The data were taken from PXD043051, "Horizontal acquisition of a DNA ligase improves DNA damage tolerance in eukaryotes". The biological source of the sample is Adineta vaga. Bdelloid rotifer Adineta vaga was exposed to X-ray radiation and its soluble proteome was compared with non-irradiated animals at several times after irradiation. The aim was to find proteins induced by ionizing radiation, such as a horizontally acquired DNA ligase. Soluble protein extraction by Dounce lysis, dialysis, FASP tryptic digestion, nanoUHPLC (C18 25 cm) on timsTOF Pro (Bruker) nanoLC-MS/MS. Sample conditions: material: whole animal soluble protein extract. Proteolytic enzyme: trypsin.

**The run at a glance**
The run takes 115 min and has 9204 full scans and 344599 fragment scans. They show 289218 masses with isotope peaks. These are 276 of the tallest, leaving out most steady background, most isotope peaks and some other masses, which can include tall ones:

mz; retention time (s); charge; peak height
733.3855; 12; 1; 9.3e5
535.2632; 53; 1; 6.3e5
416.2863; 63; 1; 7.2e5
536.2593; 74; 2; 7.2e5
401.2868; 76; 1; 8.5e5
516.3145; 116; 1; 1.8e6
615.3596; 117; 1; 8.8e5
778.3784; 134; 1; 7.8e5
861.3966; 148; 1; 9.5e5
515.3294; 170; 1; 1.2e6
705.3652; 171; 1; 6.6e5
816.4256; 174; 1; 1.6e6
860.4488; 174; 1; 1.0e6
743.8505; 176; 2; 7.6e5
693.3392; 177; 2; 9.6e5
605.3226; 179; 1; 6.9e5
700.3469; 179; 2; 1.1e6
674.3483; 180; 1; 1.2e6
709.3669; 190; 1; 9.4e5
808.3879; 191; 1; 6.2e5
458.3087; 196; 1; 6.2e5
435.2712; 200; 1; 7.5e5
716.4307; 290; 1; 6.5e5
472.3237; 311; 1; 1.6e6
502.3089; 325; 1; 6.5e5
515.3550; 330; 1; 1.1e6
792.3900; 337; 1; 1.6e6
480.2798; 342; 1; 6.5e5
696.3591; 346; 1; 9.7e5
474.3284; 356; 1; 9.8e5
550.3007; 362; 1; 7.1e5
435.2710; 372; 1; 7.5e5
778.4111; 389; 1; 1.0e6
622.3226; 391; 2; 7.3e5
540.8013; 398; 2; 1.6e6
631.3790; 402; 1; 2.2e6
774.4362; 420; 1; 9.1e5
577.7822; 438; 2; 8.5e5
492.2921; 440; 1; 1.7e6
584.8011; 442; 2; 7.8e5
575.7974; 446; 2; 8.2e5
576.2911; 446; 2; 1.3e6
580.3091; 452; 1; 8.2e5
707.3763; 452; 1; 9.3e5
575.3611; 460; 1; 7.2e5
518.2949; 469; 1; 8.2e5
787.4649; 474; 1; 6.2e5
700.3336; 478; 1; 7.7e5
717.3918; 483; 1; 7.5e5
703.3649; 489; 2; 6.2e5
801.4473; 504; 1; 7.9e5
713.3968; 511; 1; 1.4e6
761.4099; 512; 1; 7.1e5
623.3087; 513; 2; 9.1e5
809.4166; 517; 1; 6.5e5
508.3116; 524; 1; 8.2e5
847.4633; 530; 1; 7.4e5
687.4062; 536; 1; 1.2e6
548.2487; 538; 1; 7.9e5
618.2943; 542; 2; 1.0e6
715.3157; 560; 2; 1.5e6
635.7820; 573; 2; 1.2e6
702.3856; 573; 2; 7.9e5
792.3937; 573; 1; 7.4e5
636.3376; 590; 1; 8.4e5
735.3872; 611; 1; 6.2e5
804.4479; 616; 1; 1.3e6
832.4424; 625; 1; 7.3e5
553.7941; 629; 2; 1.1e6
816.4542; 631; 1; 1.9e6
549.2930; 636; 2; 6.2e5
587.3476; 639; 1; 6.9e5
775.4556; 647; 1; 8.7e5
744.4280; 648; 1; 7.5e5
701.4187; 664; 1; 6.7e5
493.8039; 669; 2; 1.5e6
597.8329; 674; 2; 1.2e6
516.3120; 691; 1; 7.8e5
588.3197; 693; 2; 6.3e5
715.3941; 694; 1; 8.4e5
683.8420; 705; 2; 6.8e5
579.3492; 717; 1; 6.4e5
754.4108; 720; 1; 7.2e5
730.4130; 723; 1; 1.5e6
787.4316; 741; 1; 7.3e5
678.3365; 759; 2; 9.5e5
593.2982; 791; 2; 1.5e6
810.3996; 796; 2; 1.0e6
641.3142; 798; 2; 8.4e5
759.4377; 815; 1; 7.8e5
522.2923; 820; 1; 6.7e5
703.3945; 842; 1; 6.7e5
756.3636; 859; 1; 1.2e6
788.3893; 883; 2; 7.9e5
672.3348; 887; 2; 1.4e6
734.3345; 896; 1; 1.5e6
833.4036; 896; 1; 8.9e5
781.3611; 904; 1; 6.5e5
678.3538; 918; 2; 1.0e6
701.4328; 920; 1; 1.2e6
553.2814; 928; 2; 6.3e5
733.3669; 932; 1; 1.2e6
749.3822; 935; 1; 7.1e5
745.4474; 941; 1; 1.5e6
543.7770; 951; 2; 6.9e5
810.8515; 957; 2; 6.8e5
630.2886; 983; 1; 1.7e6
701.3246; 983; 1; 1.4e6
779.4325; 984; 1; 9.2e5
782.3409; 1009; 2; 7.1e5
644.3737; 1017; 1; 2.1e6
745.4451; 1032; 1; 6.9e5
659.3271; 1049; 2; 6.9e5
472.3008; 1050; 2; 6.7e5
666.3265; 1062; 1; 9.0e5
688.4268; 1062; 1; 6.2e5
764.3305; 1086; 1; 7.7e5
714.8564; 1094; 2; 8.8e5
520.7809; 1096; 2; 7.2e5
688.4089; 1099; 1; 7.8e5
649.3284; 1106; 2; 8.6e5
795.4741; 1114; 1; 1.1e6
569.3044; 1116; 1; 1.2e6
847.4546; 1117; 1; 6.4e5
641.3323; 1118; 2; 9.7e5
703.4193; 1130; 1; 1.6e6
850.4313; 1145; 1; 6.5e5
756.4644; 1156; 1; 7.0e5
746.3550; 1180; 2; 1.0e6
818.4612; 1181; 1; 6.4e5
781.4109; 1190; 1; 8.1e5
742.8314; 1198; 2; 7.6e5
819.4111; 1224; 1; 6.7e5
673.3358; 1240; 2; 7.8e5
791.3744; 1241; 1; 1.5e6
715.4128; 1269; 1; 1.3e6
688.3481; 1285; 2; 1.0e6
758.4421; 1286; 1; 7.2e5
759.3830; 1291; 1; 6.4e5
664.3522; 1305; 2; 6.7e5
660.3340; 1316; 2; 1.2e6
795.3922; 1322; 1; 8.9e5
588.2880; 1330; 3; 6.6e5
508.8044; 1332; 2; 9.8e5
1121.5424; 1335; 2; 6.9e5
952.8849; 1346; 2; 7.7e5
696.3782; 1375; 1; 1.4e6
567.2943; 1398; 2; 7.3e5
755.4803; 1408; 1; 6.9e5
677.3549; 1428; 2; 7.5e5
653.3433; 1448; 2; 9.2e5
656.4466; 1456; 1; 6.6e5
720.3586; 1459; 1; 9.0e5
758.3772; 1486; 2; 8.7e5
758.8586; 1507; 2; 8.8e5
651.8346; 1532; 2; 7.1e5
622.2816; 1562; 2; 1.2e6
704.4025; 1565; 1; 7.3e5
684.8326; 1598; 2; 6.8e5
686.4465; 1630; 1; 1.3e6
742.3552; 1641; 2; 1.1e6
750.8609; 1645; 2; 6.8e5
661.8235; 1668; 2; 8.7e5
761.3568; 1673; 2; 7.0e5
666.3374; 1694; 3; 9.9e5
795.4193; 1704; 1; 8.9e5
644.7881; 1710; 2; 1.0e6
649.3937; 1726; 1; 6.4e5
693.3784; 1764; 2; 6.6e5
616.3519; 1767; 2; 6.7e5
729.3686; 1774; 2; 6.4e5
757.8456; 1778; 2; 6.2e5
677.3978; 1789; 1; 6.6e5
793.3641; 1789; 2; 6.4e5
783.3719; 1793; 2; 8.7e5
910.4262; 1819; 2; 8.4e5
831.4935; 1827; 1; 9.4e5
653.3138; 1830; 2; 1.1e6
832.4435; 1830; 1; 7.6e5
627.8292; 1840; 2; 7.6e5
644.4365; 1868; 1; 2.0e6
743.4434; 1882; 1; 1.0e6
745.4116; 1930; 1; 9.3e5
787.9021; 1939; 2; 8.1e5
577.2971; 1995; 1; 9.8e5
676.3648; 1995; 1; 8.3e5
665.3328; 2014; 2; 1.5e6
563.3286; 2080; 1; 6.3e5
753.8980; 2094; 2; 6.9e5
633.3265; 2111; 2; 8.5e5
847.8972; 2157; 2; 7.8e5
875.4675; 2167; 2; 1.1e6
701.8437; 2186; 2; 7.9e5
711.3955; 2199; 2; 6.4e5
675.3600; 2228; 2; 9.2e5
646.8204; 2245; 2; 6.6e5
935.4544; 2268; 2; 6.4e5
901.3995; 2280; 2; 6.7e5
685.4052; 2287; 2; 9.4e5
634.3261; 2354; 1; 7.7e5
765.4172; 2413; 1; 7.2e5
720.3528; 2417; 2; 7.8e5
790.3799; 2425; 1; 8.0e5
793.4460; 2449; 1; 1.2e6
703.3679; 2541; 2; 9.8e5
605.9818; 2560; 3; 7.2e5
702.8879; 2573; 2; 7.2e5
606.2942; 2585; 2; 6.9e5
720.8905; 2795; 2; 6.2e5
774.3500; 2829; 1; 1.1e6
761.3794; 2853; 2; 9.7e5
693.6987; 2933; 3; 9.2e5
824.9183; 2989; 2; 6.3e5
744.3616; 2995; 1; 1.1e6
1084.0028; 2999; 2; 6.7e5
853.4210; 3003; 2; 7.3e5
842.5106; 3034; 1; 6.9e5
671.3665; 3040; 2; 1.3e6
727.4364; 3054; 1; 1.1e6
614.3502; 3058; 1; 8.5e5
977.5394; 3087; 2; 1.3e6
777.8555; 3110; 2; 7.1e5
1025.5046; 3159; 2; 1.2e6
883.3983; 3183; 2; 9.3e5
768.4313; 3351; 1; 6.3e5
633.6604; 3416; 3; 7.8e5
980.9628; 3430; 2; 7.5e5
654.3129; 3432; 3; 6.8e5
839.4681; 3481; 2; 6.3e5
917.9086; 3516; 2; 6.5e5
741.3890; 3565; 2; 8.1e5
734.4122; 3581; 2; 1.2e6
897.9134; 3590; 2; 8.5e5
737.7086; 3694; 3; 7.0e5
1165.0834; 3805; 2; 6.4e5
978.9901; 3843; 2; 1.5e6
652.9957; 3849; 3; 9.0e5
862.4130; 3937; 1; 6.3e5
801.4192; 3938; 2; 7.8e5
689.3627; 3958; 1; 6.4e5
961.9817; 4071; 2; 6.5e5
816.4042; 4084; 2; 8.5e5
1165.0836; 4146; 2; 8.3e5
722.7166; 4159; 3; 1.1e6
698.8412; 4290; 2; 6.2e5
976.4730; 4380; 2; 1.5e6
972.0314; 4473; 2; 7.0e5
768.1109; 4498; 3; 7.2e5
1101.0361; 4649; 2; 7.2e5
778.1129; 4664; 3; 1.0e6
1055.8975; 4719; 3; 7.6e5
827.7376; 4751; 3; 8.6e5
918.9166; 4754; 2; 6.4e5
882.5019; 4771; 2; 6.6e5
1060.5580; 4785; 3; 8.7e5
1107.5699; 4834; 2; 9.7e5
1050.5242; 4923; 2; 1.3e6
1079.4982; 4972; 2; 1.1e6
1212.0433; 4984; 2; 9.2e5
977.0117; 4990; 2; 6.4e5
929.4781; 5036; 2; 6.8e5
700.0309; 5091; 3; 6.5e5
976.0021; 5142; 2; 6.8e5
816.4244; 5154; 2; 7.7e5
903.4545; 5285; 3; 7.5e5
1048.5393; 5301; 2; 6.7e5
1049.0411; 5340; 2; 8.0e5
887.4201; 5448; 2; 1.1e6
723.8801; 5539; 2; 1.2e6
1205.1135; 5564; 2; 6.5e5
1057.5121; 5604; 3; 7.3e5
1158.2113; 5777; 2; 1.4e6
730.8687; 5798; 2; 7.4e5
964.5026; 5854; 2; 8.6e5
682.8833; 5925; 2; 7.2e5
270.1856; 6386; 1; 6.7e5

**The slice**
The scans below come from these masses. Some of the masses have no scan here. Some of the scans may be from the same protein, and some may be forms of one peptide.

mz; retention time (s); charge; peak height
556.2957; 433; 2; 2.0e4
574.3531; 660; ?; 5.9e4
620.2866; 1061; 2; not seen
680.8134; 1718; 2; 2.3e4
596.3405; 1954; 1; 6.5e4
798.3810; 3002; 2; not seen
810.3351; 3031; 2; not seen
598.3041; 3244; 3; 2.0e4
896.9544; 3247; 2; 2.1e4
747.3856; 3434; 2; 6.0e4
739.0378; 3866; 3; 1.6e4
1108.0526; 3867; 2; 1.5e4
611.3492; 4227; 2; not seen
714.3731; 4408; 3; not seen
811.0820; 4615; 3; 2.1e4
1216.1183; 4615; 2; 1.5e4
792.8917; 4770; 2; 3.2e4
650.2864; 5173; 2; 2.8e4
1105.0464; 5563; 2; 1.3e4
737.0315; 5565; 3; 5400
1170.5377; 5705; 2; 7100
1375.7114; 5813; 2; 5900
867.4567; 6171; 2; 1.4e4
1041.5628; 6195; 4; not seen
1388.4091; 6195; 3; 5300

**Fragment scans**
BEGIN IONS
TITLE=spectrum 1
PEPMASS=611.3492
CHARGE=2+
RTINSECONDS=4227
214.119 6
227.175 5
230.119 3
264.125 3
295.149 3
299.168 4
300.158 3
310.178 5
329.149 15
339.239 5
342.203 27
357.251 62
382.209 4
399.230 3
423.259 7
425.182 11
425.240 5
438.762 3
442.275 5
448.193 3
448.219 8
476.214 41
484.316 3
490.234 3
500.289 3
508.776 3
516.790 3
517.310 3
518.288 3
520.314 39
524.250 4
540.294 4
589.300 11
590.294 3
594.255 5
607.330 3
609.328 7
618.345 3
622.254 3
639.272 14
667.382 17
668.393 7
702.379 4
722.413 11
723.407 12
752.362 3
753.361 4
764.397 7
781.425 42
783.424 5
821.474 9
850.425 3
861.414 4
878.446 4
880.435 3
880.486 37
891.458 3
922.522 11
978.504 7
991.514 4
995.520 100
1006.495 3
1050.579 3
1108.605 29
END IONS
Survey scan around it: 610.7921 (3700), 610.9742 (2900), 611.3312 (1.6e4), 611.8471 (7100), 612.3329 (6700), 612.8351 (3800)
Peak assignments:
| m/z | ion |
|---|---|
| 357.251 | y3 |
| 520.314 | y4 |
| 667.382 | y5 |
| 781.425 | y6 |
| 880.486 | y7 |
| 995.520 | y8 |
| 1108.605 | y9 |
| 227.175 | b2 |
| 342.203 | b3 |
| 702.379 | b6 |
| 339.239 | y3-H2O |
| 764.397 | y6-NH3 |
| 423.259 | b4-H2O |
| 214.119 | internal VN |
| 329.149 | internal DVN |
| 425.182 | internal NFY |
| 476.214 | internal DVNF |
| 524.250 | internal VNFY |
Candidates, best first:
1. IIDVNFYPLK: 99%
From: a variant or close relative of Ribonucleoside-diphosphate reductase (XAT740_LOCUS43968, A0A815Y4A3, Adineta ricciae)

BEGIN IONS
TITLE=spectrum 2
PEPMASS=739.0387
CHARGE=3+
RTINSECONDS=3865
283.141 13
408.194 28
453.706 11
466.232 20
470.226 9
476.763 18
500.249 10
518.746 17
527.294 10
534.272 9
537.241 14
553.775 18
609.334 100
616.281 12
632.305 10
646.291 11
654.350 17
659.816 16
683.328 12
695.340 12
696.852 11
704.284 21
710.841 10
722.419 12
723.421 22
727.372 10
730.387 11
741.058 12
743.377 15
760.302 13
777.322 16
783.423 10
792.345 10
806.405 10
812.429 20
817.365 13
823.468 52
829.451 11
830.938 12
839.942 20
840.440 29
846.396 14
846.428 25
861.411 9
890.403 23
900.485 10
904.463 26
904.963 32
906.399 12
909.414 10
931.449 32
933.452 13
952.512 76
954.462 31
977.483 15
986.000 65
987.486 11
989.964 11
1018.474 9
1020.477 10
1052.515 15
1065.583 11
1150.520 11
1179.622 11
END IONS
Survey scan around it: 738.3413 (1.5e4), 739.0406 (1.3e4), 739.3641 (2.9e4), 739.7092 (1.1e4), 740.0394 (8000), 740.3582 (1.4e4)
Peak assignments:
| m/z | ion |
|---|---|
| 609.334 | y5 |
| 722.419 | y6 |
| 823.468 | y7 |
| 952.512 | y8 |
| 476.763 | y8 2+ |
| 1065.583 | y9 |
| 1179.622 | y10 |
| 654.350 | y11 2+ |
| 839.942 | y15 2+ |
| 904.463 | y16 2+ |
| 986.000 | y17 2+ |
| 408.194 | b3 |
| 537.241 | b4 |
| 1150.520 | b10 |
| 830.938 | y15-H2O 2+ |
| 977.483 | y17-NH3 2+ |
| 777.322 | b7-H2O |
| 890.403 | b8-H2O |
| 1018.474 | b9-H2O |
| 840.440 | y15 2+ iso1 |
| 904.963 | y16 2+ iso1 |
Candidates, best first:
1. LMYENGSIQNIETIPDHIK: 99%
From: a variant or close relative of Ribonucleoside-diphosphate reductase (XAT740_LOCUS43968, A0A815Y4A3, Adineta ricciae)

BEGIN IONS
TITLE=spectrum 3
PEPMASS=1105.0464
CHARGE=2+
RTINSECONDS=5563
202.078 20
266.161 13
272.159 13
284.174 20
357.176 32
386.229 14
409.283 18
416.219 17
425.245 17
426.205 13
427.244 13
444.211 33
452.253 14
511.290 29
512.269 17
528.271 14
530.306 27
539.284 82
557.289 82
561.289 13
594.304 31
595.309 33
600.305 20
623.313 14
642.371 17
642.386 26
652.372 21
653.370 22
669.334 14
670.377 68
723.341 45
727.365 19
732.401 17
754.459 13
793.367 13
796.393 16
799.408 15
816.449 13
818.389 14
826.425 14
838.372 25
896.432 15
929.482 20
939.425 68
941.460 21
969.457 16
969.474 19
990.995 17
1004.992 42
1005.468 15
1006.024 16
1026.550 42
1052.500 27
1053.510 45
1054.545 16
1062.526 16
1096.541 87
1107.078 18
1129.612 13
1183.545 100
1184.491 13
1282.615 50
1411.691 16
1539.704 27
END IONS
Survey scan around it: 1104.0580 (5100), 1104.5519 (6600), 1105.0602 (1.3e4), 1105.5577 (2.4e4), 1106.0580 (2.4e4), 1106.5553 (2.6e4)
Peak assignments: none
Candidates, best first: not identified

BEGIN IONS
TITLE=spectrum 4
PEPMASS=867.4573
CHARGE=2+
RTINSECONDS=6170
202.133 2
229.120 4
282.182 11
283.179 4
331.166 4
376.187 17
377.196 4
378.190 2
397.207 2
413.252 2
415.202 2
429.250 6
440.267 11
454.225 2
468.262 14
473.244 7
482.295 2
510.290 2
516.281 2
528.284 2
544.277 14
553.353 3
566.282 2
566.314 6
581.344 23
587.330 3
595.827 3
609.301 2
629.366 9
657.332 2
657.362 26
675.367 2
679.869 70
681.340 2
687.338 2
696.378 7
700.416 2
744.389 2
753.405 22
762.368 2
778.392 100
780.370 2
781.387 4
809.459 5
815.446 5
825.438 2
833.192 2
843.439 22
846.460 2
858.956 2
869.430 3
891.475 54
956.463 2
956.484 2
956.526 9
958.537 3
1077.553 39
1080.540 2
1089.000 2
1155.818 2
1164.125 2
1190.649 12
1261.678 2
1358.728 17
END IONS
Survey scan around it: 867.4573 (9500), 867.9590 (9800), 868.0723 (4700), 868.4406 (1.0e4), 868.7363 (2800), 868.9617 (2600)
Peak assignments:
| m/z | ion |
|---|---|
| 566.314 | y4 |
| 681.340 | y5 |
| 778.392 | y6 |
| 891.475 | y7 |
| 1077.553 | y8 |
| 1190.649 | y9 |
| 595.827 | y9 2+ |
| 1261.678 | y10 |
| 1358.728 | y11 |
| 679.869 | y11 2+ |
| 753.405 | y12 2+ |
| 229.120 | b2 |
| 376.187 | b3 |
| 473.244 | b4 |
| 544.277 | b5 |
| 657.362 | b6 |
| 843.439 | b7 |
| 956.526 | b8 |
| 744.389 | y12-H2O 2+ |
| 825.438 | b7-H2O |
| 516.281 | a5 |
| 629.366 | a6 |
| 815.446 | a7 |
| 858.956 | precursor-NH3 2+ |
| 282.182 | internal PAL |
| 429.250 | internal LFPA |
| 468.262 | internal PALW |
| 581.344 | internal PALWI |
Candidates, best first:
1. DLFPALWIPDLFMR: 99%
From: Ribonucleoside-diphosphate reductase (XAT740_LOCUS43968, A0A815Y4A3, Adineta ricciae)

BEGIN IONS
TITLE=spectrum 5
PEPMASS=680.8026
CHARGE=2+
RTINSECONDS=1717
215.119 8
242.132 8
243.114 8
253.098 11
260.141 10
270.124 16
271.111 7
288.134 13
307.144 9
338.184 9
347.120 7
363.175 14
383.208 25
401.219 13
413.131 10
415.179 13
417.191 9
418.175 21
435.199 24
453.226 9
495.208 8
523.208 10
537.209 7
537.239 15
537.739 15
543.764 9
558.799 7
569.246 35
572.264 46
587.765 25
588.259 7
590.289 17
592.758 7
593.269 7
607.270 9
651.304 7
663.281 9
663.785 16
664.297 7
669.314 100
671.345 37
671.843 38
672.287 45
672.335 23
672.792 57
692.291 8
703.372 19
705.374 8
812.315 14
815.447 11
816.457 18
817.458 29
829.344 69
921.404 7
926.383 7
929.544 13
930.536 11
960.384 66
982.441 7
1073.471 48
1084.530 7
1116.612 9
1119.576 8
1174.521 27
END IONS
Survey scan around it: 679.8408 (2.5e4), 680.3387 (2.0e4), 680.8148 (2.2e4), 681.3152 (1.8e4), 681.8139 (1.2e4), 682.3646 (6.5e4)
Peak assignments:
| m/z | ion |
|---|---|
| 307.144 | y2 |
| 435.199 | y3 |
| 572.264 | y4 |
| 669.314 | y5 |
| 829.344 | y6 |
| 415.179 | y6 2+ |
| 960.384 | y7 |
| 1073.471 | y8 |
| 537.239 | y8 2+ |
| 1174.521 | y9 |
| 587.765 | y9 2+ |
| 288.134 | b2 |
| 401.219 | b3 |
| 692.291 | b5 |
| 417.191 | y3-H2O |
| 418.175 | y3-NH3 |
| 812.315 | y6-NH3 |
| 270.124 | b2-H2O |
| 383.208 | b3-H2O |
| 260.141 | a2 |
| 664.297 | a5 |
| 672.287 | precursor-NH3 2+ |
| 363.175 | internal PHQ |
| 523.208 | internal C[Carbamidomethyl]PHQ |
| 537.739 | y8 2+ iso1 |
| 672.792 | precursor-NH3 2+ iso1 |
Candidates, best first:
1. WTLMC[Carbamidomethyl]PHQC[Carbamidomethyl]K: 99%
From: Ribonucleoside-diphosphate reductase (XAT740_LOCUS43968, A0A815Y4A3, Adineta ricciae)

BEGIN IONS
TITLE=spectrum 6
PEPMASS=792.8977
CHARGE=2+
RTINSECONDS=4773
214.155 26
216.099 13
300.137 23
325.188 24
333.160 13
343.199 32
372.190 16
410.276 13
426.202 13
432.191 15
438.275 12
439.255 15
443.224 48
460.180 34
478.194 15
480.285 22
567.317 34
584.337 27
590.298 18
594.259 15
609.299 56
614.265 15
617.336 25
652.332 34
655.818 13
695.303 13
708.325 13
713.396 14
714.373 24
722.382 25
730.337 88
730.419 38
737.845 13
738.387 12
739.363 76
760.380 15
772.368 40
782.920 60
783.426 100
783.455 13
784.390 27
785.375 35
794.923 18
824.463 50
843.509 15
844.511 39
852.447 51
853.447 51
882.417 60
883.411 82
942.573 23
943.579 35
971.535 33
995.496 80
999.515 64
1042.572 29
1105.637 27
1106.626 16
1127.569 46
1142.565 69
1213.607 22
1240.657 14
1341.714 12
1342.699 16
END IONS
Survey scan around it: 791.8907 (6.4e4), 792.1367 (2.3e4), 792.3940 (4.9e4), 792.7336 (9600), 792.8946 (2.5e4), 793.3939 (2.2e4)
Peak assignments:
| m/z | ion |
|---|---|
| 609.299 | y5 |
| 722.382 | y6 |
| 882.417 | y7 |
| 995.496 | y8 |
| 1142.565 | y9 |
| 1213.607 | y10 |
| 372.190 | b4 |
| 443.224 | b5 |
| 590.298 | b6 |
| 655.818 | y11-NH3 2+ |
| 426.202 | b5-NH3 |
| 784.390 | precursor-NH3 2+ |
Candidates, best first:
1. SGLNAFLC[Carbamidomethyl]IGDVYR: 90%
From: Phenylalanine--tRNA ligase, mitochondrial (EDS130_LOCUS9000, A0A814Z6P3, Adineta ricciae)

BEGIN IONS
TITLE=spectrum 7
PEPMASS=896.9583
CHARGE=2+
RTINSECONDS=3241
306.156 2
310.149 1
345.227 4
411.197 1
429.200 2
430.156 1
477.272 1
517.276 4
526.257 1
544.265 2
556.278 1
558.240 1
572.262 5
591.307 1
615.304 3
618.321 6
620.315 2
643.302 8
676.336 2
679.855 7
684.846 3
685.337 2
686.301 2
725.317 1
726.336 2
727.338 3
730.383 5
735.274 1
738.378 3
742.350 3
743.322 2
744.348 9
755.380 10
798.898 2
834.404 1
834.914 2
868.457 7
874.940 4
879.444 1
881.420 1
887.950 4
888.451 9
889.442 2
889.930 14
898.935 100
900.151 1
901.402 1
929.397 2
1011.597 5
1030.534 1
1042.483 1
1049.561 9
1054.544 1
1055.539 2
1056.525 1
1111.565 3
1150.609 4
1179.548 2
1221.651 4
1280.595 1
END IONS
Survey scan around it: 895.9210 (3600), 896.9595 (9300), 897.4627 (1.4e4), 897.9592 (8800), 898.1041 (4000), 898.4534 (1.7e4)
Peak assignments:
| m/z | ion |
|---|---|
| 477.272 | y5 |
| 591.307 | y6 |
| 738.378 | y7 |
| 1049.561 | y10 |
| 1150.609 | y11 |
| 1221.651 | y12 |
| 679.855 | y13 2+ |
| 730.383 | y14 2+ |
| 572.262 | b4 |
| 643.302 | b5 |
| 744.348 | b6 |
| 1055.539 | b9 |
| 726.336 | b6-H2O |
| 685.337 | b12-H2O 2+ |
| 306.156 | a2 |
| 544.265 | a4 |
| 615.304 | a5 |
| 887.950 | precursor-H2O 2+ |
| 888.451 | precursor-NH3 2+ |
| 310.149 | internal THA |
| 411.197 | internal THAT |
Candidates, best first:
1. WFTHATPTLFNAGTTK: 99%
From: Ribonucleoside-diphosphate reductase (XAT740_LOCUS43968, A0A815Y4A3, Adineta ricciae)

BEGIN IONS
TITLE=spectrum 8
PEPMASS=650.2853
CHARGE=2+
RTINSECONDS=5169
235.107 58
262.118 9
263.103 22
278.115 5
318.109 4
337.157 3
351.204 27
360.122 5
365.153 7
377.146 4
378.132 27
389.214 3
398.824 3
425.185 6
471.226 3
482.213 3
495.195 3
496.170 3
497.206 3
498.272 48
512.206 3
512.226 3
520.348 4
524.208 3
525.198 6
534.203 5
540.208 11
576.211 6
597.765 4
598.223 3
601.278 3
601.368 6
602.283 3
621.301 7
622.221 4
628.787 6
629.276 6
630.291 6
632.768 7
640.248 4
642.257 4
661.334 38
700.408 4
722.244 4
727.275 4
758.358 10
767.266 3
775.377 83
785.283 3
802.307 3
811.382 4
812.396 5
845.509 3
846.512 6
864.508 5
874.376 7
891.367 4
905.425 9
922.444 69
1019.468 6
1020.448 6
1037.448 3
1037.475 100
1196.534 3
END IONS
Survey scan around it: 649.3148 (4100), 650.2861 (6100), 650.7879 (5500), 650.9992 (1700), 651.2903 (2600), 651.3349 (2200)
Peak assignments:
| m/z | ion |
|---|---|
| 351.204 | y3 |
| 498.272 | y4 |
| 661.334 | y5 |
| 775.377 | y6 |
| 922.444 | y7 |
| 1037.475 | y8 |
| 263.103 | b2 |
| 378.132 | b3 |
| 525.198 | b4 |
| 802.307 | b6 |
| 758.358 | y6-NH3 |
| 905.425 | y7-NH3 |
| 1019.468 | y8-H2O |
| 1020.448 | y8-NH3 |
| 360.122 | b3-H2O |
| 622.221 | b5-NH3 |
| 785.283 | b6-NH3 |
| 235.107 | a2 |
| 497.206 | a4 |
| 262.118 | internal FN |
| 278.115 | internal NY |
| 377.146 | internal DFN |
| 425.185 | internal FNY |
| 540.208 | internal DFNY |
Candidates, best first:
1. DFDFNYFGFK: 99%
From: Ribonucleoside-diphosphate reductase (XAT740_LOCUS43968, A0A815Y4A3, Adineta ricciae)

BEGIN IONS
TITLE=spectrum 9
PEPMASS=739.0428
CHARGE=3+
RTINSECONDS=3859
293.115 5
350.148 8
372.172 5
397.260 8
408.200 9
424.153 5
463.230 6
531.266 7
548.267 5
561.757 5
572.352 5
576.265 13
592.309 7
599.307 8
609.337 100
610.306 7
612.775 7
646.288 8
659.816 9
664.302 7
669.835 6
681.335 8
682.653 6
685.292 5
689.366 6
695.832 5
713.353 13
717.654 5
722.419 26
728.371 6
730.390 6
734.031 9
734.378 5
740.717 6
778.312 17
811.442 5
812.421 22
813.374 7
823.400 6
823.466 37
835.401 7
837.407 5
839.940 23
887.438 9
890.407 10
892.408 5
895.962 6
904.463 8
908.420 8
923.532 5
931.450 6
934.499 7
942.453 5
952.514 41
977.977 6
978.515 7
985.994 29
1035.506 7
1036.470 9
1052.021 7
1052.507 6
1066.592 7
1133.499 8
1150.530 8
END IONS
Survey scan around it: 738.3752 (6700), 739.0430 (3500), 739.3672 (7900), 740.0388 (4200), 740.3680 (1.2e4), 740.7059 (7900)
Same precursor as scan 2 and at about the same time. Recurring here: that scan's b10, y5, y6, y7, y8, y15 2+, y16 2+ and y17 2+.
Peak assignments:
| m/z | ion |
|---|---|
| 397.260 | y3 |
| 609.337 | y5 |
| 722.419 | y6 |
| 823.466 | y7 |
| 952.514 | y8 |
| 839.940 | y15 2+ |
| 904.463 | y16 2+ |
| 985.994 | y17 2+ |
| 408.200 | b3 |
| 908.420 | b8 |
| 1036.470 | b9 |
| 1150.530 | b10 |
| 592.309 | y5-NH3 |
| 934.499 | y8-H2O |
| 895.962 | y16-NH3 2+ |
| 778.312 | b7-NH3 |
| 890.407 | b8-H2O |
| 1133.499 | b10-NH3 |
| 293.115 | internal YE |
| 350.148 | internal PDH |
| 424.153 | internal MYE |
| 463.230 | internal IPDH |
Candidates, best first:
1. LMYENGSIQNIETIPDHIK: 99%
From: a variant or close relative of Ribonucleoside-diphosphate reductase (XAT740_LOCUS43968, A0A815Y4A3, Adineta ricciae)

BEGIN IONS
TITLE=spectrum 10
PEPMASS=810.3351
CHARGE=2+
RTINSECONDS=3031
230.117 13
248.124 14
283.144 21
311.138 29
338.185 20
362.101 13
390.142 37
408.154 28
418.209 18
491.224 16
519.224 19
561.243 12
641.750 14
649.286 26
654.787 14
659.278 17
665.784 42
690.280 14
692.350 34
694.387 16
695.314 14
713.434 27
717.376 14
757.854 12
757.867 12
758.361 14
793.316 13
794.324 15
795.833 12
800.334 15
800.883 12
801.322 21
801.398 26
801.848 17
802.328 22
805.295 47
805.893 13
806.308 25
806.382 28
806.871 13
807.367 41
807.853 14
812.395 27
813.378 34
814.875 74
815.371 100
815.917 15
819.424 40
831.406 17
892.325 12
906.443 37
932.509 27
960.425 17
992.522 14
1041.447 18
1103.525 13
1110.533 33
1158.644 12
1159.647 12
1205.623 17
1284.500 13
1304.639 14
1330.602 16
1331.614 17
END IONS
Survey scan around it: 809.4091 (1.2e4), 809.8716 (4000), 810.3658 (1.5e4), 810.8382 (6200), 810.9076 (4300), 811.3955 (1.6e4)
Peak assignments: none
Candidates, best first: not identified

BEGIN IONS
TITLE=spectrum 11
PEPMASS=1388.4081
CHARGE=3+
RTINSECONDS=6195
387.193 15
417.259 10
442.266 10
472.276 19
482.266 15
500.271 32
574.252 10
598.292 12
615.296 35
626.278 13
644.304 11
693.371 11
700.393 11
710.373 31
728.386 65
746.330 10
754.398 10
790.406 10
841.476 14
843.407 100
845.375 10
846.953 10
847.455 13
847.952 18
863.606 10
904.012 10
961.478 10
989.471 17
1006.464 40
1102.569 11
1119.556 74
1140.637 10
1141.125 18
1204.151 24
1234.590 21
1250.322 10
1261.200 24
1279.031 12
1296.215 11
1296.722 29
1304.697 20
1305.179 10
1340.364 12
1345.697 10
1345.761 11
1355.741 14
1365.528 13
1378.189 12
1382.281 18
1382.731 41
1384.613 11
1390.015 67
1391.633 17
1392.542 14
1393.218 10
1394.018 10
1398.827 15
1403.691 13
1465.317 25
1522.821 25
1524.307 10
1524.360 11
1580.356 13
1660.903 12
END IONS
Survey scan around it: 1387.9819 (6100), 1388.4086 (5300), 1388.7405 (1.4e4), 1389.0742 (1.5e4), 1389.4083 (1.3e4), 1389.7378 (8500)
Peak assignments: none
Candidates, best first: no reliable match

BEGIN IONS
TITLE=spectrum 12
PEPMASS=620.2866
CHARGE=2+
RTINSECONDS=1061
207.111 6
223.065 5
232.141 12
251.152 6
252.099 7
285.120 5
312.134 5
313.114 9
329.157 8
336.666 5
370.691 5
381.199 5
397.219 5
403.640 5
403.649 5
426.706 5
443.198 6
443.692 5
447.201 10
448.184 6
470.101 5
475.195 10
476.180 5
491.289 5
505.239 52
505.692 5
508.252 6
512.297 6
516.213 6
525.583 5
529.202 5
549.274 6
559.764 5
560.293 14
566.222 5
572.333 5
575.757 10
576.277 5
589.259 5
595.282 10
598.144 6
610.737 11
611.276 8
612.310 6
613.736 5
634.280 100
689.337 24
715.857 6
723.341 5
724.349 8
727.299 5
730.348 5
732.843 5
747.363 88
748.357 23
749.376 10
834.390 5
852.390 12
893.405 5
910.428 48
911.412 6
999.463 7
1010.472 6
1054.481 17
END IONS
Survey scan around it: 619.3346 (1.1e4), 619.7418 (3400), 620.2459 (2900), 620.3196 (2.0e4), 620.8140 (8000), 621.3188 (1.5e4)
Peak assignments:
| m/z | ion |
|---|---|
| 232.141 | y2 |
| 505.239 | y5 |
| 634.280 | y6 |
| 747.363 | y7 |
| 910.428 | y8 |
| 1054.481 | y10 |
| 893.405 | b9 |
| 329.157 | y3-H2O |
| 447.201 | y8-NH3 2+ |
| 575.757 | y11-H2O 2+ |
| 312.134 | b4-H2O |
| 313.114 | b4-NH3 |
| 475.195 | b5-H2O |
| 476.180 | b5-NH3 |
| 589.259 | b6-NH3 |
| 611.276 | precursor-H2O 2+ |
Candidates, best first:
1. ANGSYIEGTN[Deamidated]GR: 75%
From: Ribonucleoside-diphosphate reductase (XAT740_LOCUS43968, A0A815Y4A3, Adineta ricciae), if the peptide is right

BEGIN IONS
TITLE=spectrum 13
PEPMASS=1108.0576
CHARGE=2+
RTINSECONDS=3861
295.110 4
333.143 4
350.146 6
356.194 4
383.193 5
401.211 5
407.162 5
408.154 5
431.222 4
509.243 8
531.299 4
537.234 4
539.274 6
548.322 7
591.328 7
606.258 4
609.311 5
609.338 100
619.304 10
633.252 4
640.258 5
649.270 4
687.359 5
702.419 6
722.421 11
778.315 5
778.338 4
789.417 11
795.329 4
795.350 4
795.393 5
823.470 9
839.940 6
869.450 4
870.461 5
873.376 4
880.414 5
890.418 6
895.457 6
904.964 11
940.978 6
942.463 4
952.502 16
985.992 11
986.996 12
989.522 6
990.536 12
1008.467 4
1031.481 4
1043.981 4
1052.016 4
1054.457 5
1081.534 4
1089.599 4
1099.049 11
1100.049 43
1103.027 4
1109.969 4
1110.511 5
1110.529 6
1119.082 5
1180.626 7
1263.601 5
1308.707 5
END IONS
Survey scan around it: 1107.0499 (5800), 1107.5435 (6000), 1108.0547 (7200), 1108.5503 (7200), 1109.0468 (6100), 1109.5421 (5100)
The same neutral mass as scan 9, at another charge and at about the same time. Shared peaks include that scan's y5, y6, y7, y8, y15 2+ and y17 2+.
Peak assignments:
| m/z | ion |
|---|---|
| 609.338 | y5 |
| 722.421 | y6 |
| 823.470 | y7 |
| 952.502 | y8 |
| 839.940 | y15 2+ |
| 985.992 | y17 2+ |
| 537.234 | b4 |
| 795.329 | b7 |
| 1263.601 | b11 |
| 591.328 | y5-H2O |
| 895.457 | y16-H2O 2+ |
| 778.315 | b7-NH3 |
| 890.418 | b8-H2O |
| 509.243 | a4 |
| 1099.049 | precursor-H2O 2+ |
| 350.146 | internal PDH |
| 356.194 | internal IQN |
Candidates, best first:
1. LMYENGSIQNIETIPDHIK: 90%
From: a variant or close relative of Ribonucleoside-diphosphate reductase (XAT740_LOCUS43968, A0A815Y4A3, Adineta ricciae)

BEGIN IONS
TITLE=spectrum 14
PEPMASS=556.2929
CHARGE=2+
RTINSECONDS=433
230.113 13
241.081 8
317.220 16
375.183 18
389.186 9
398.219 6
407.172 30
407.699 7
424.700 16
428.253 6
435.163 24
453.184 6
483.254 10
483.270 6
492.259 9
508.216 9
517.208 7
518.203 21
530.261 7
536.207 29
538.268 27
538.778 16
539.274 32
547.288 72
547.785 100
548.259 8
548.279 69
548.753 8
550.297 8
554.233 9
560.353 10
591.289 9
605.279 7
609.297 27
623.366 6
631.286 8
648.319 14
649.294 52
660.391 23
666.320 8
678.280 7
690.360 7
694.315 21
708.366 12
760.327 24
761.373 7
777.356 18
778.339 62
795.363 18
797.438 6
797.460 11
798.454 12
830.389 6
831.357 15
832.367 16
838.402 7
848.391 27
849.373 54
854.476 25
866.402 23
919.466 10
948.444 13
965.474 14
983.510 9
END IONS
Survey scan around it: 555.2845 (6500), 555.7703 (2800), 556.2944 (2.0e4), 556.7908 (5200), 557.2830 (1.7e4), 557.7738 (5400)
Peak assignments:
| m/z | ion |
|---|---|
| 317.220 | y3 |
| 660.391 | y6 |
| 797.460 | y7 |
| 854.476 | y8 |
| 983.510 | y9 |
| 492.259 | y9 2+ |
| 666.320 | b6 |
| 795.363 | b7 |
| 866.402 | b8 |
| 965.474 | b9 |
| 428.253 | y4-H2O |
| 483.254 | y9-H2O 2+ |
| 241.081 | b2-NH3 |
| 435.163 | b4-NH3 |
| 536.207 | b5-NH3 |
| 648.319 | b6-H2O |
| 649.294 | b6-NH3 |
| 777.356 | b7-H2O |
| 778.339 | b7-NH3 |
| 389.186 | b7-H2O 2+ |
| 848.391 | b8-H2O |
| 849.373 | b8-NH3 |
| 424.700 | b8-H2O 2+ |
| 948.444 | b9-NH3 |
| 230.113 | a2 |
| 838.402 | a8 |
| 547.288 | precursor-H2O 2+ |
| 547.785 | precursor-NH3 2+ |
Candidates, best first:
1. QEGHTLEAVK: 99%
From: Phenylalanine--tRNA ligase, mitochondrial (EDS130_LOCUS9000, A0A814Z6P3, Adineta ricciae)

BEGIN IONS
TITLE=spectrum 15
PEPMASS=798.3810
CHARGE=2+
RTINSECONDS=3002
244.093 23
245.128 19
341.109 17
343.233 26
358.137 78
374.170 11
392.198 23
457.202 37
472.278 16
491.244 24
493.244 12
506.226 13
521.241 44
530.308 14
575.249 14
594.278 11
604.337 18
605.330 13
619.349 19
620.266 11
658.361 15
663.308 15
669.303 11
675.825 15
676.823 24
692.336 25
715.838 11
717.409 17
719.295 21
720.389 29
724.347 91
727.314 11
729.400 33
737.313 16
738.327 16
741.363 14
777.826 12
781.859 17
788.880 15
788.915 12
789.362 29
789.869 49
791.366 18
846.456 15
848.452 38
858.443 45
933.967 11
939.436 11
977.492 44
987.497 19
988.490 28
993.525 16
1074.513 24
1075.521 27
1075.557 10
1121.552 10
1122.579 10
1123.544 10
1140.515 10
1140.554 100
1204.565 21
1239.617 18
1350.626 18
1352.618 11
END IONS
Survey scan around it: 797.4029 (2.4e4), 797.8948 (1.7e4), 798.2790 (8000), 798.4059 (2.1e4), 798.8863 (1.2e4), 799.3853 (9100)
Peak assignments: none
Candidates, best first: unassigned

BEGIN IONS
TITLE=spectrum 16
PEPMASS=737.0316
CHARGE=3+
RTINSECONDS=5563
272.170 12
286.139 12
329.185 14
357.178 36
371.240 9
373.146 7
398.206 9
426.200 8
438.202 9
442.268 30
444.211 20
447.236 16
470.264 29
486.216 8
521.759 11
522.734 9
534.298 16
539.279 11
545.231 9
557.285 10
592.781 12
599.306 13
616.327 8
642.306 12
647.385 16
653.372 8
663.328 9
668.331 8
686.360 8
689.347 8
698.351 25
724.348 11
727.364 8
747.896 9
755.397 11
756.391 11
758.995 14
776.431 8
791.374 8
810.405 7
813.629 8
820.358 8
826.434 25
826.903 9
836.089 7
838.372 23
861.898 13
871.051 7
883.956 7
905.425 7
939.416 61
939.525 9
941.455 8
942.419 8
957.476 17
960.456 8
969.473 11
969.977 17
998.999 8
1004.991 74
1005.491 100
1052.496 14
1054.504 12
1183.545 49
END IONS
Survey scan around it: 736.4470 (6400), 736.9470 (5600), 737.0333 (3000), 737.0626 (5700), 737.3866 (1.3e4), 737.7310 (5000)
Peak assignments: none
Candidates, best first: unidentified

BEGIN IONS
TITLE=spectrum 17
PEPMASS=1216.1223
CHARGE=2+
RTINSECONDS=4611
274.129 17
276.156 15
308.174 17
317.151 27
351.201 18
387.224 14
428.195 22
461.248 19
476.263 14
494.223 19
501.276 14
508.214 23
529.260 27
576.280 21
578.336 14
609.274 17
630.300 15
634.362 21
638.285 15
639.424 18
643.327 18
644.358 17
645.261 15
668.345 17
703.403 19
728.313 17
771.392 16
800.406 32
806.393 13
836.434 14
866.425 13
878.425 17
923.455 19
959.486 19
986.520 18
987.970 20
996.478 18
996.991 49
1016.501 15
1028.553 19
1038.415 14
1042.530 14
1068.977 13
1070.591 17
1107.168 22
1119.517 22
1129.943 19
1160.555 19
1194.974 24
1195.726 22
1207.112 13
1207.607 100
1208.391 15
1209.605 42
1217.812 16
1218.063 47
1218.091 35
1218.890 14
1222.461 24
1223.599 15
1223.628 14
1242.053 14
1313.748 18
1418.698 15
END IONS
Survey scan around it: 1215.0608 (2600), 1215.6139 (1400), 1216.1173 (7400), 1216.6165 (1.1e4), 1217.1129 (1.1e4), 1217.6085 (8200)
Peak assignments:
| m/z | ion |
|---|---|
| 276.156 | y2 |
| 476.263 | y4 |
| 703.403 | y6 |
| 996.478 | y18 2+ |
| 634.362 | b7 |
| 836.434 | b9 |
| 576.280 | b12 2+ |
| 668.345 | b14 2+ |
| 987.970 | y18-NH3 2+ |
| 1207.112 | precursor-H2O 2+ |
| 1207.607 | precursor-NH3 2+ |
Candidates, best first:
1. VAVGIHGSDIDSAIETYNLLSEK: 90%
From: Ribonucleoside-diphosphate reductase (XAT740_LOCUS43968, A0A815Y4A3, Adineta ricciae)

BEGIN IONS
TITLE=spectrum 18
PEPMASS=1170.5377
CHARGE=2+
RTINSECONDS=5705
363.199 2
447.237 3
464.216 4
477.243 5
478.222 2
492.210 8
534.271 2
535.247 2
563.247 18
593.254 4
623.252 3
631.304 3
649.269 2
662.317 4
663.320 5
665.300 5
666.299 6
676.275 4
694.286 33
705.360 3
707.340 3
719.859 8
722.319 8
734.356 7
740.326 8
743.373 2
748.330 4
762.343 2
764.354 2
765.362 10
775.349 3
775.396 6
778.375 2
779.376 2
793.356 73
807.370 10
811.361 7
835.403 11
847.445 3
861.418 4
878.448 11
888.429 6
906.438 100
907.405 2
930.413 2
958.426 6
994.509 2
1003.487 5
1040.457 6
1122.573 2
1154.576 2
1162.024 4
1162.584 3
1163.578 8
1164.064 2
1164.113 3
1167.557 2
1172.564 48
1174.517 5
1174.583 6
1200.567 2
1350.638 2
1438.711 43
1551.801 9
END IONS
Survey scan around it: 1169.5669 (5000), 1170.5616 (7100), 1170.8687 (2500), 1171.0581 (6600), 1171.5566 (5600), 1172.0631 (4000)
Peak assignments:
| m/z | ion |
|---|---|
| 363.199 | y3 |
| 478.222 | y4 |
| 593.254 | y5 |
| 740.326 | y6 |
| 811.361 | y7 |
| 958.426 | y8 |
| 1040.457 | y18 2+ |
| 447.237 | b3 |
| 534.271 | b4 |
| 907.405 | b8 |
| 1167.557 | b10 |
| 722.319 | y6-H2O |
| 793.356 | y7-H2O |
| 1162.024 | precursor-NH3 2+ |
Candidates, best first:
1. LFWSNDSGFLSQFAFDDSTR: 99%
From: Phenylalanine--tRNA ligase, mitochondrial (EDS130_LOCUS9000, A0A814Z6P3, Adineta ricciae)

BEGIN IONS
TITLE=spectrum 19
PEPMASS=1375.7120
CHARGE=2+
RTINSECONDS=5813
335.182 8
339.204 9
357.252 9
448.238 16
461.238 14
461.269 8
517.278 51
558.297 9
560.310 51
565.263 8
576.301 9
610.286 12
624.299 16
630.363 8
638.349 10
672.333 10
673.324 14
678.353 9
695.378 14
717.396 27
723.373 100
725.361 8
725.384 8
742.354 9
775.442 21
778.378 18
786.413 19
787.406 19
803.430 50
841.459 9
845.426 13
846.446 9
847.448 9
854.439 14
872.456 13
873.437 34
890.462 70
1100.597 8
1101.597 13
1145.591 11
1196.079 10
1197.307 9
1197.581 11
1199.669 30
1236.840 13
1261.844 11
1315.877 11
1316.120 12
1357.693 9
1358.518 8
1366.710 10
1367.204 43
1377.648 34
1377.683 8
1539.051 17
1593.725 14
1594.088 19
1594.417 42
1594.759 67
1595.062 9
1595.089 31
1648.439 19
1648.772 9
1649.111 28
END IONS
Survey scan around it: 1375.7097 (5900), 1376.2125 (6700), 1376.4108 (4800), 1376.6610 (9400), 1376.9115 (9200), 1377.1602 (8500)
Peak assignments:
| m/z | ion |
|---|---|
| 357.252 | y3 |
| 517.278 | y4 |
| 630.363 | y5 |
| 717.396 | y6 |
| 725.361 | y12 2+ |
| 461.269 | b4 |
| 576.301 | b5 |
| 803.430 | b7 |
| 890.462 | b8 |
| 1100.597 | b10 |
| 1199.669 | b11 |
| 558.297 | b5-H2O |
| 672.333 | b6-H2O |
| 673.324 | b6-NH3 |
| 786.413 | b7-NH3 |
| 872.456 | b8-H2O |
| 873.437 | b8-NH3 |
| 1366.710 | precursor-NH3 2+ |
| 1101.597 | b10 iso1 |
| 1367.204 | precursor-NH3 2+ iso1 |
Candidates, best first:
1. FSIIDNLSPIVTVEQNFDSIC[Carbamidomethyl]IPK via the M+1 peak: 75%
2. FSIIDNLSPIVTVEQN[Deamidated]FDSIC[Carbamidomethyl]IPK: 10%
A deamidated peptide is hard to tell from a heavier isotope of the unmodified one.
From: Phenylalanine--tRNA ligase, mitochondrial (EDS130_LOCUS9000, A0A814Z6P3, Adineta ricciae)

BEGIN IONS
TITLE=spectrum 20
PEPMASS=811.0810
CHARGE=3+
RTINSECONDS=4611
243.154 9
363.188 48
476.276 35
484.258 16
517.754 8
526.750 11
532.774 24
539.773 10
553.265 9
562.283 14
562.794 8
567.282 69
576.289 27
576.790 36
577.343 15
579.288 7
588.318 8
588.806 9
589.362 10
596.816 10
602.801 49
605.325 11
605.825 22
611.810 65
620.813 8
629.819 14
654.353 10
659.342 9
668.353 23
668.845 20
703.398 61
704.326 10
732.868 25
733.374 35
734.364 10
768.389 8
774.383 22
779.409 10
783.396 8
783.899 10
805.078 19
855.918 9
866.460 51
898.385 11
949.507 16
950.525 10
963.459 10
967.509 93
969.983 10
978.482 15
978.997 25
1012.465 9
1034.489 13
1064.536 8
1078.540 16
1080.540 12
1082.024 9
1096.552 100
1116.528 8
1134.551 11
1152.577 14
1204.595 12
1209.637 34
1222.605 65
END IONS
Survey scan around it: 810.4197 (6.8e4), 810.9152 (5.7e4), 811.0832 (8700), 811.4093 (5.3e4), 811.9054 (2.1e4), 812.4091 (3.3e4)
Same neutral mass as scan 17, at another charge and at about the same time. The peaks in common include that scan's b12 2+, b14 2+ and y6.
Peak assignments:
| m/z | ion |
|---|---|
| 363.188 | y3 |
| 476.276 | y4 |
| 589.362 | y5 |
| 703.398 | y6 |
| 866.460 | y7 |
| 967.509 | y8 |
| 484.258 | y8 2+ |
| 1096.552 | y9 |
| 1209.637 | y10 |
| 605.325 | y10 2+ |
| 855.918 | y15 2+ |
| 577.343 | b6 |
| 949.507 | b10 |
| 1064.536 | b11 |
| 532.774 | b11 2+ |
| 576.289 | b12 2+ |
| 1222.605 | b13 |
| 611.810 | b13 2+ |
| 668.353 | b14 2+ |
| 732.868 | b15 2+ |
| 783.396 | b16 2+ |
| 978.482 | b19 2+ |
| 1078.540 | b21 2+ |
| 539.773 | y9-H2O 2+ |
| 596.816 | y10-NH3 2+ |
| 567.282 | b12-H2O 2+ |
| 1204.595 | b13-H2O |
| 602.801 | b13-H2O 2+ |
| 659.342 | b14-H2O 2+ |
| 774.383 | b16-H2O 2+ |
| 969.983 | b19-NH3 2+ |
| 1134.551 | b22-NH3 2+ |
| 805.078 | precursor-H2O 3+ |
| 576.790 | b12 2+ iso1 |
| 733.374 | b15 2+ iso1 |
| 783.899 | b16 2+ iso1 |
Candidates, best first:
1. VAVGIHGSDIDSAIETYNLLSEK: 99%
From: Ribonucleoside-diphosphate reductase (XAT740_LOCUS43968, A0A815Y4A3, Adineta ricciae)

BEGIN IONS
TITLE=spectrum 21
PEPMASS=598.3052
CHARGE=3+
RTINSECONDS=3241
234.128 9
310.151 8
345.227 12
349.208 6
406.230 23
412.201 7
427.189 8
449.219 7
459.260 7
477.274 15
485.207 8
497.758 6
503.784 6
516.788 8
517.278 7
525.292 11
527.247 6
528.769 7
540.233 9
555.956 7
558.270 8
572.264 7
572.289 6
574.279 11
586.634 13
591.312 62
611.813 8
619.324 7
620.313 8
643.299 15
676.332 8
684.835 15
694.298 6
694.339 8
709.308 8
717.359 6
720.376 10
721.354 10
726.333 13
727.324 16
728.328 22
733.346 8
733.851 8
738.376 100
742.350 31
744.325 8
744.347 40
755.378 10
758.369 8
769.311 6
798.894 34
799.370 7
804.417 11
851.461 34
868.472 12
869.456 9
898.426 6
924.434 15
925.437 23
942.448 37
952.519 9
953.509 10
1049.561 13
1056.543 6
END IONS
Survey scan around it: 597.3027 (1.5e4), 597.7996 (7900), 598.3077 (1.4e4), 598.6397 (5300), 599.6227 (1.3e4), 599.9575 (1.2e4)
Same neutral mass as scan 7, at another charge and at about the same time. Shared peaks include scan 7's b4, b5, b6, y5, y6, y7 and y10.
Peak assignments:
| m/z | ion |
|---|---|
| 349.208 | y3 |
| 406.230 | y4 |
| 477.274 | y5 |
| 591.312 | y6 |
| 738.376 | y7 |
| 851.461 | y8 |
| 952.519 | y9 |
| 1049.561 | y10 |
| 525.292 | y10 2+ |
| 572.264 | b4 |
| 643.299 | b5 |
| 744.347 | b6 |
| 942.448 | b8 |
| 694.339 | b12 2+ |
| 459.260 | y5-H2O |
| 574.279 | y6-NH3 |
| 720.376 | y7-H2O |
| 721.354 | y7-NH3 |
| 726.333 | b6-H2O |
| 412.201 | b7-H2O 2+ |
| 924.434 | b8-H2O |
| 310.151 | internal THA |
Candidates, best first:
1. WFTHATPTLFNAGTTK: 99%
From: Ribonucleoside-diphosphate reductase (XAT740_LOCUS43968, A0A815Y4A3, Adineta ricciae)

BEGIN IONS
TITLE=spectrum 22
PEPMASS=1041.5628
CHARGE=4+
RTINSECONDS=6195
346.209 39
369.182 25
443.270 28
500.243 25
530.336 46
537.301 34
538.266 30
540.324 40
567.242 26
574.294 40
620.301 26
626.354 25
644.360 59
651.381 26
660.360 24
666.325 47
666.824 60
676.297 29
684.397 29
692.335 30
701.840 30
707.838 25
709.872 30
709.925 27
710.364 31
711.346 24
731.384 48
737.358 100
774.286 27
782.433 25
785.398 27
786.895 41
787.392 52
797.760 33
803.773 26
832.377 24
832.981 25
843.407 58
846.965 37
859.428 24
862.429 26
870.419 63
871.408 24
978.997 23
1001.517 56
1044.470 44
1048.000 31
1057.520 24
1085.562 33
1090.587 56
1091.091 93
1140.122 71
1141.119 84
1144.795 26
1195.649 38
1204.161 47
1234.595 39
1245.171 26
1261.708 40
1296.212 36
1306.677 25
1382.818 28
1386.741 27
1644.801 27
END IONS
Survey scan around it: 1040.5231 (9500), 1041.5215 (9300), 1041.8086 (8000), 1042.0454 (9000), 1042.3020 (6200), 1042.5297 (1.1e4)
Peak assignments: none
Candidates, best first: no confident match

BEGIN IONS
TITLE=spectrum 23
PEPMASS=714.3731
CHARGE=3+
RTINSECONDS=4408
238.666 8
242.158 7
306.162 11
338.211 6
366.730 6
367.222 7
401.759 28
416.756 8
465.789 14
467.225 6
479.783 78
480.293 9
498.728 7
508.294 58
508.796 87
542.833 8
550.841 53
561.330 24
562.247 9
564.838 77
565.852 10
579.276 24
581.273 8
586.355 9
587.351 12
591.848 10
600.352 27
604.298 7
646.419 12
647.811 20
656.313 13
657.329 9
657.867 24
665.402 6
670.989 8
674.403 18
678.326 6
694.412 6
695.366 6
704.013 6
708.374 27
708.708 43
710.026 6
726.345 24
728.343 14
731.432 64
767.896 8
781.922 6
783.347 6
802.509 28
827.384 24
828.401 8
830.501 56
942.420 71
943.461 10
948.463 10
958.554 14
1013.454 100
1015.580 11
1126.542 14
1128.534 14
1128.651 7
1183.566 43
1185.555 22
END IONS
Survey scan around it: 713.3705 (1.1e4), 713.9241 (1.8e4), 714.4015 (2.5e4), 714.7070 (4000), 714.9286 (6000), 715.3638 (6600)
Peak assignments:
| m/z | ion |
|---|---|
| 306.162 | y2 |
| 579.276 | y4 |
| 726.345 | y5 |
| 827.384 | y6 |
| 942.420 | y7 |
| 1013.454 | y8 |
| 1126.542 | y9 |
| 1183.566 | y10 |
| 656.313 | y11 2+ |
| 561.330 | b5 |
| 674.403 | b6 |
| 731.432 | b7 |
| 830.501 | b8 |
| 958.554 | b9 |
| 479.783 | b9 2+ |
| 1015.580 | b10 |
| 508.294 | b10 2+ |
| 1128.651 | b11 |
| 564.838 | b11 2+ |
| 600.352 | b12 2+ |
| 657.867 | b13 2+ |
| 781.922 | b15 2+ |
| 562.247 | y4-NH3 |
| 647.811 | y11-NH3 2+ |
| 591.848 | b12-NH3 2+ |
| 646.419 | a6 |
| 802.509 | a8 |
| 708.374 | precursor-H2O 3+ |
| 708.708 | precursor-NH3 3+ |
Candidates, best first:
1. HRPIGIGVQGLADTFC[Carbamidomethyl]LMR: 99%
From: Ribonucleoside-diphosphate reductase (XAT740_LOCUS43968, A0A815Y4A3, Adineta ricciae)

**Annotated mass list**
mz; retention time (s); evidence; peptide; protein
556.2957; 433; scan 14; QEGHTLEAVK; Phenylalanine--tRNA ligase, mitochondrial (A0A814Z6P3)
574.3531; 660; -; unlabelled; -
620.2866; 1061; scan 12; ANGSYIEGTN[Deamidated]GR (uncertain); Ribonucleoside-diphosphate reductase (A0A815Y4A3), if the peptide is right
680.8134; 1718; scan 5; WTLMC[Carbamidomethyl]PHQC[Carbamidomethyl]K; Ribonucleoside-diphosphate reductase (A0A815Y4A3)
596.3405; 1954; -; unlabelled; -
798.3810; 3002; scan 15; unlabelled; -
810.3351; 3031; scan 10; unlabelled; -
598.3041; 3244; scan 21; WFTHATPTLFNAGTTK; Ribonucleoside-diphosphate reductase (A0A815Y4A3)
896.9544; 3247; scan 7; WFTHATPTLFNAGTTK; Ribonucleoside-diphosphate reductase (A0A815Y4A3)
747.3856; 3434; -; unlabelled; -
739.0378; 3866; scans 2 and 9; LMYENGSIQNIETIPDHIK; a variant or close relative of Ribonucleoside-diphosphate reductase (A0A815Y4A3)
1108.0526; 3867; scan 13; LMYENGSIQNIETIPDHIK; a variant or close relative of Ribonucleoside-diphosphate reductase (A0A815Y4A3)
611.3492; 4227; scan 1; IIDVNFYPLK; a variant or close relative of Ribonucleoside-diphosphate reductase (A0A815Y4A3)
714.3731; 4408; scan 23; HRPIGIGVQGLADTFC[Carbamidomethyl]LMR; Ribonucleoside-diphosphate reductase (A0A815Y4A3)
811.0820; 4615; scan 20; VAVGIHGSDIDSAIETYNLLSEK; Ribonucleoside-diphosphate reductase (A0A815Y4A3)
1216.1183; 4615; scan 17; VAVGIHGSDIDSAIETYNLLSEK; Ribonucleoside-diphosphate reductase (A0A815Y4A3)
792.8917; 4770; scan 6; SGLNAFLC[Carbamidomethyl]IGDVYR; Phenylalanine--tRNA ligase, mitochondrial (A0A814Z6P3)
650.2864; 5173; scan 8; DFDFNYFGFK; Ribonucleoside-diphosphate reductase (A0A815Y4A3)
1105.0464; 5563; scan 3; unlabelled; -
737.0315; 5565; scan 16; unlabelled; -
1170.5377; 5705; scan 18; LFWSNDSGFLSQFAFDDSTR; Phenylalanine--tRNA ligase, mitochondrial (A0A814Z6P3)
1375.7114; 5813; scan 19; FSIIDNLSPIVTVEQNFDSIC[Carbamidomethyl]IPK via the M+1 peak (uncertain); Phenylalanine--tRNA ligase, mitochondrial (A0A814Z6P3)
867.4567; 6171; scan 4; DLFPALWIPDLFMR; Ribonucleoside-diphosphate reductase (A0A815Y4A3)
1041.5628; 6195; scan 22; unlabelled; -
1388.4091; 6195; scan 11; unlabelled; -

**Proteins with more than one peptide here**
- Scans 1, 2, 4, 5, 7, 8, 9, 13, 17, 20, 21 and 23: 8 peptides of Ribonucleoside-diphosphate reductase (XAT740_LOCUS43968, A0A815Y4A3, Adineta ricciae) or of its close relatives. Scan 12 may belong here too.
- Scans 6, 14, 18 and 19: 4 peptides of Phenylalanine--tRNA ligase, mitochondrial (EDS130_LOCUS9000, A0A814Z6P3, Adineta ricciae). These scans cover residues 107-130, 163-176, 230-239 and 336-355 of its 455 residues.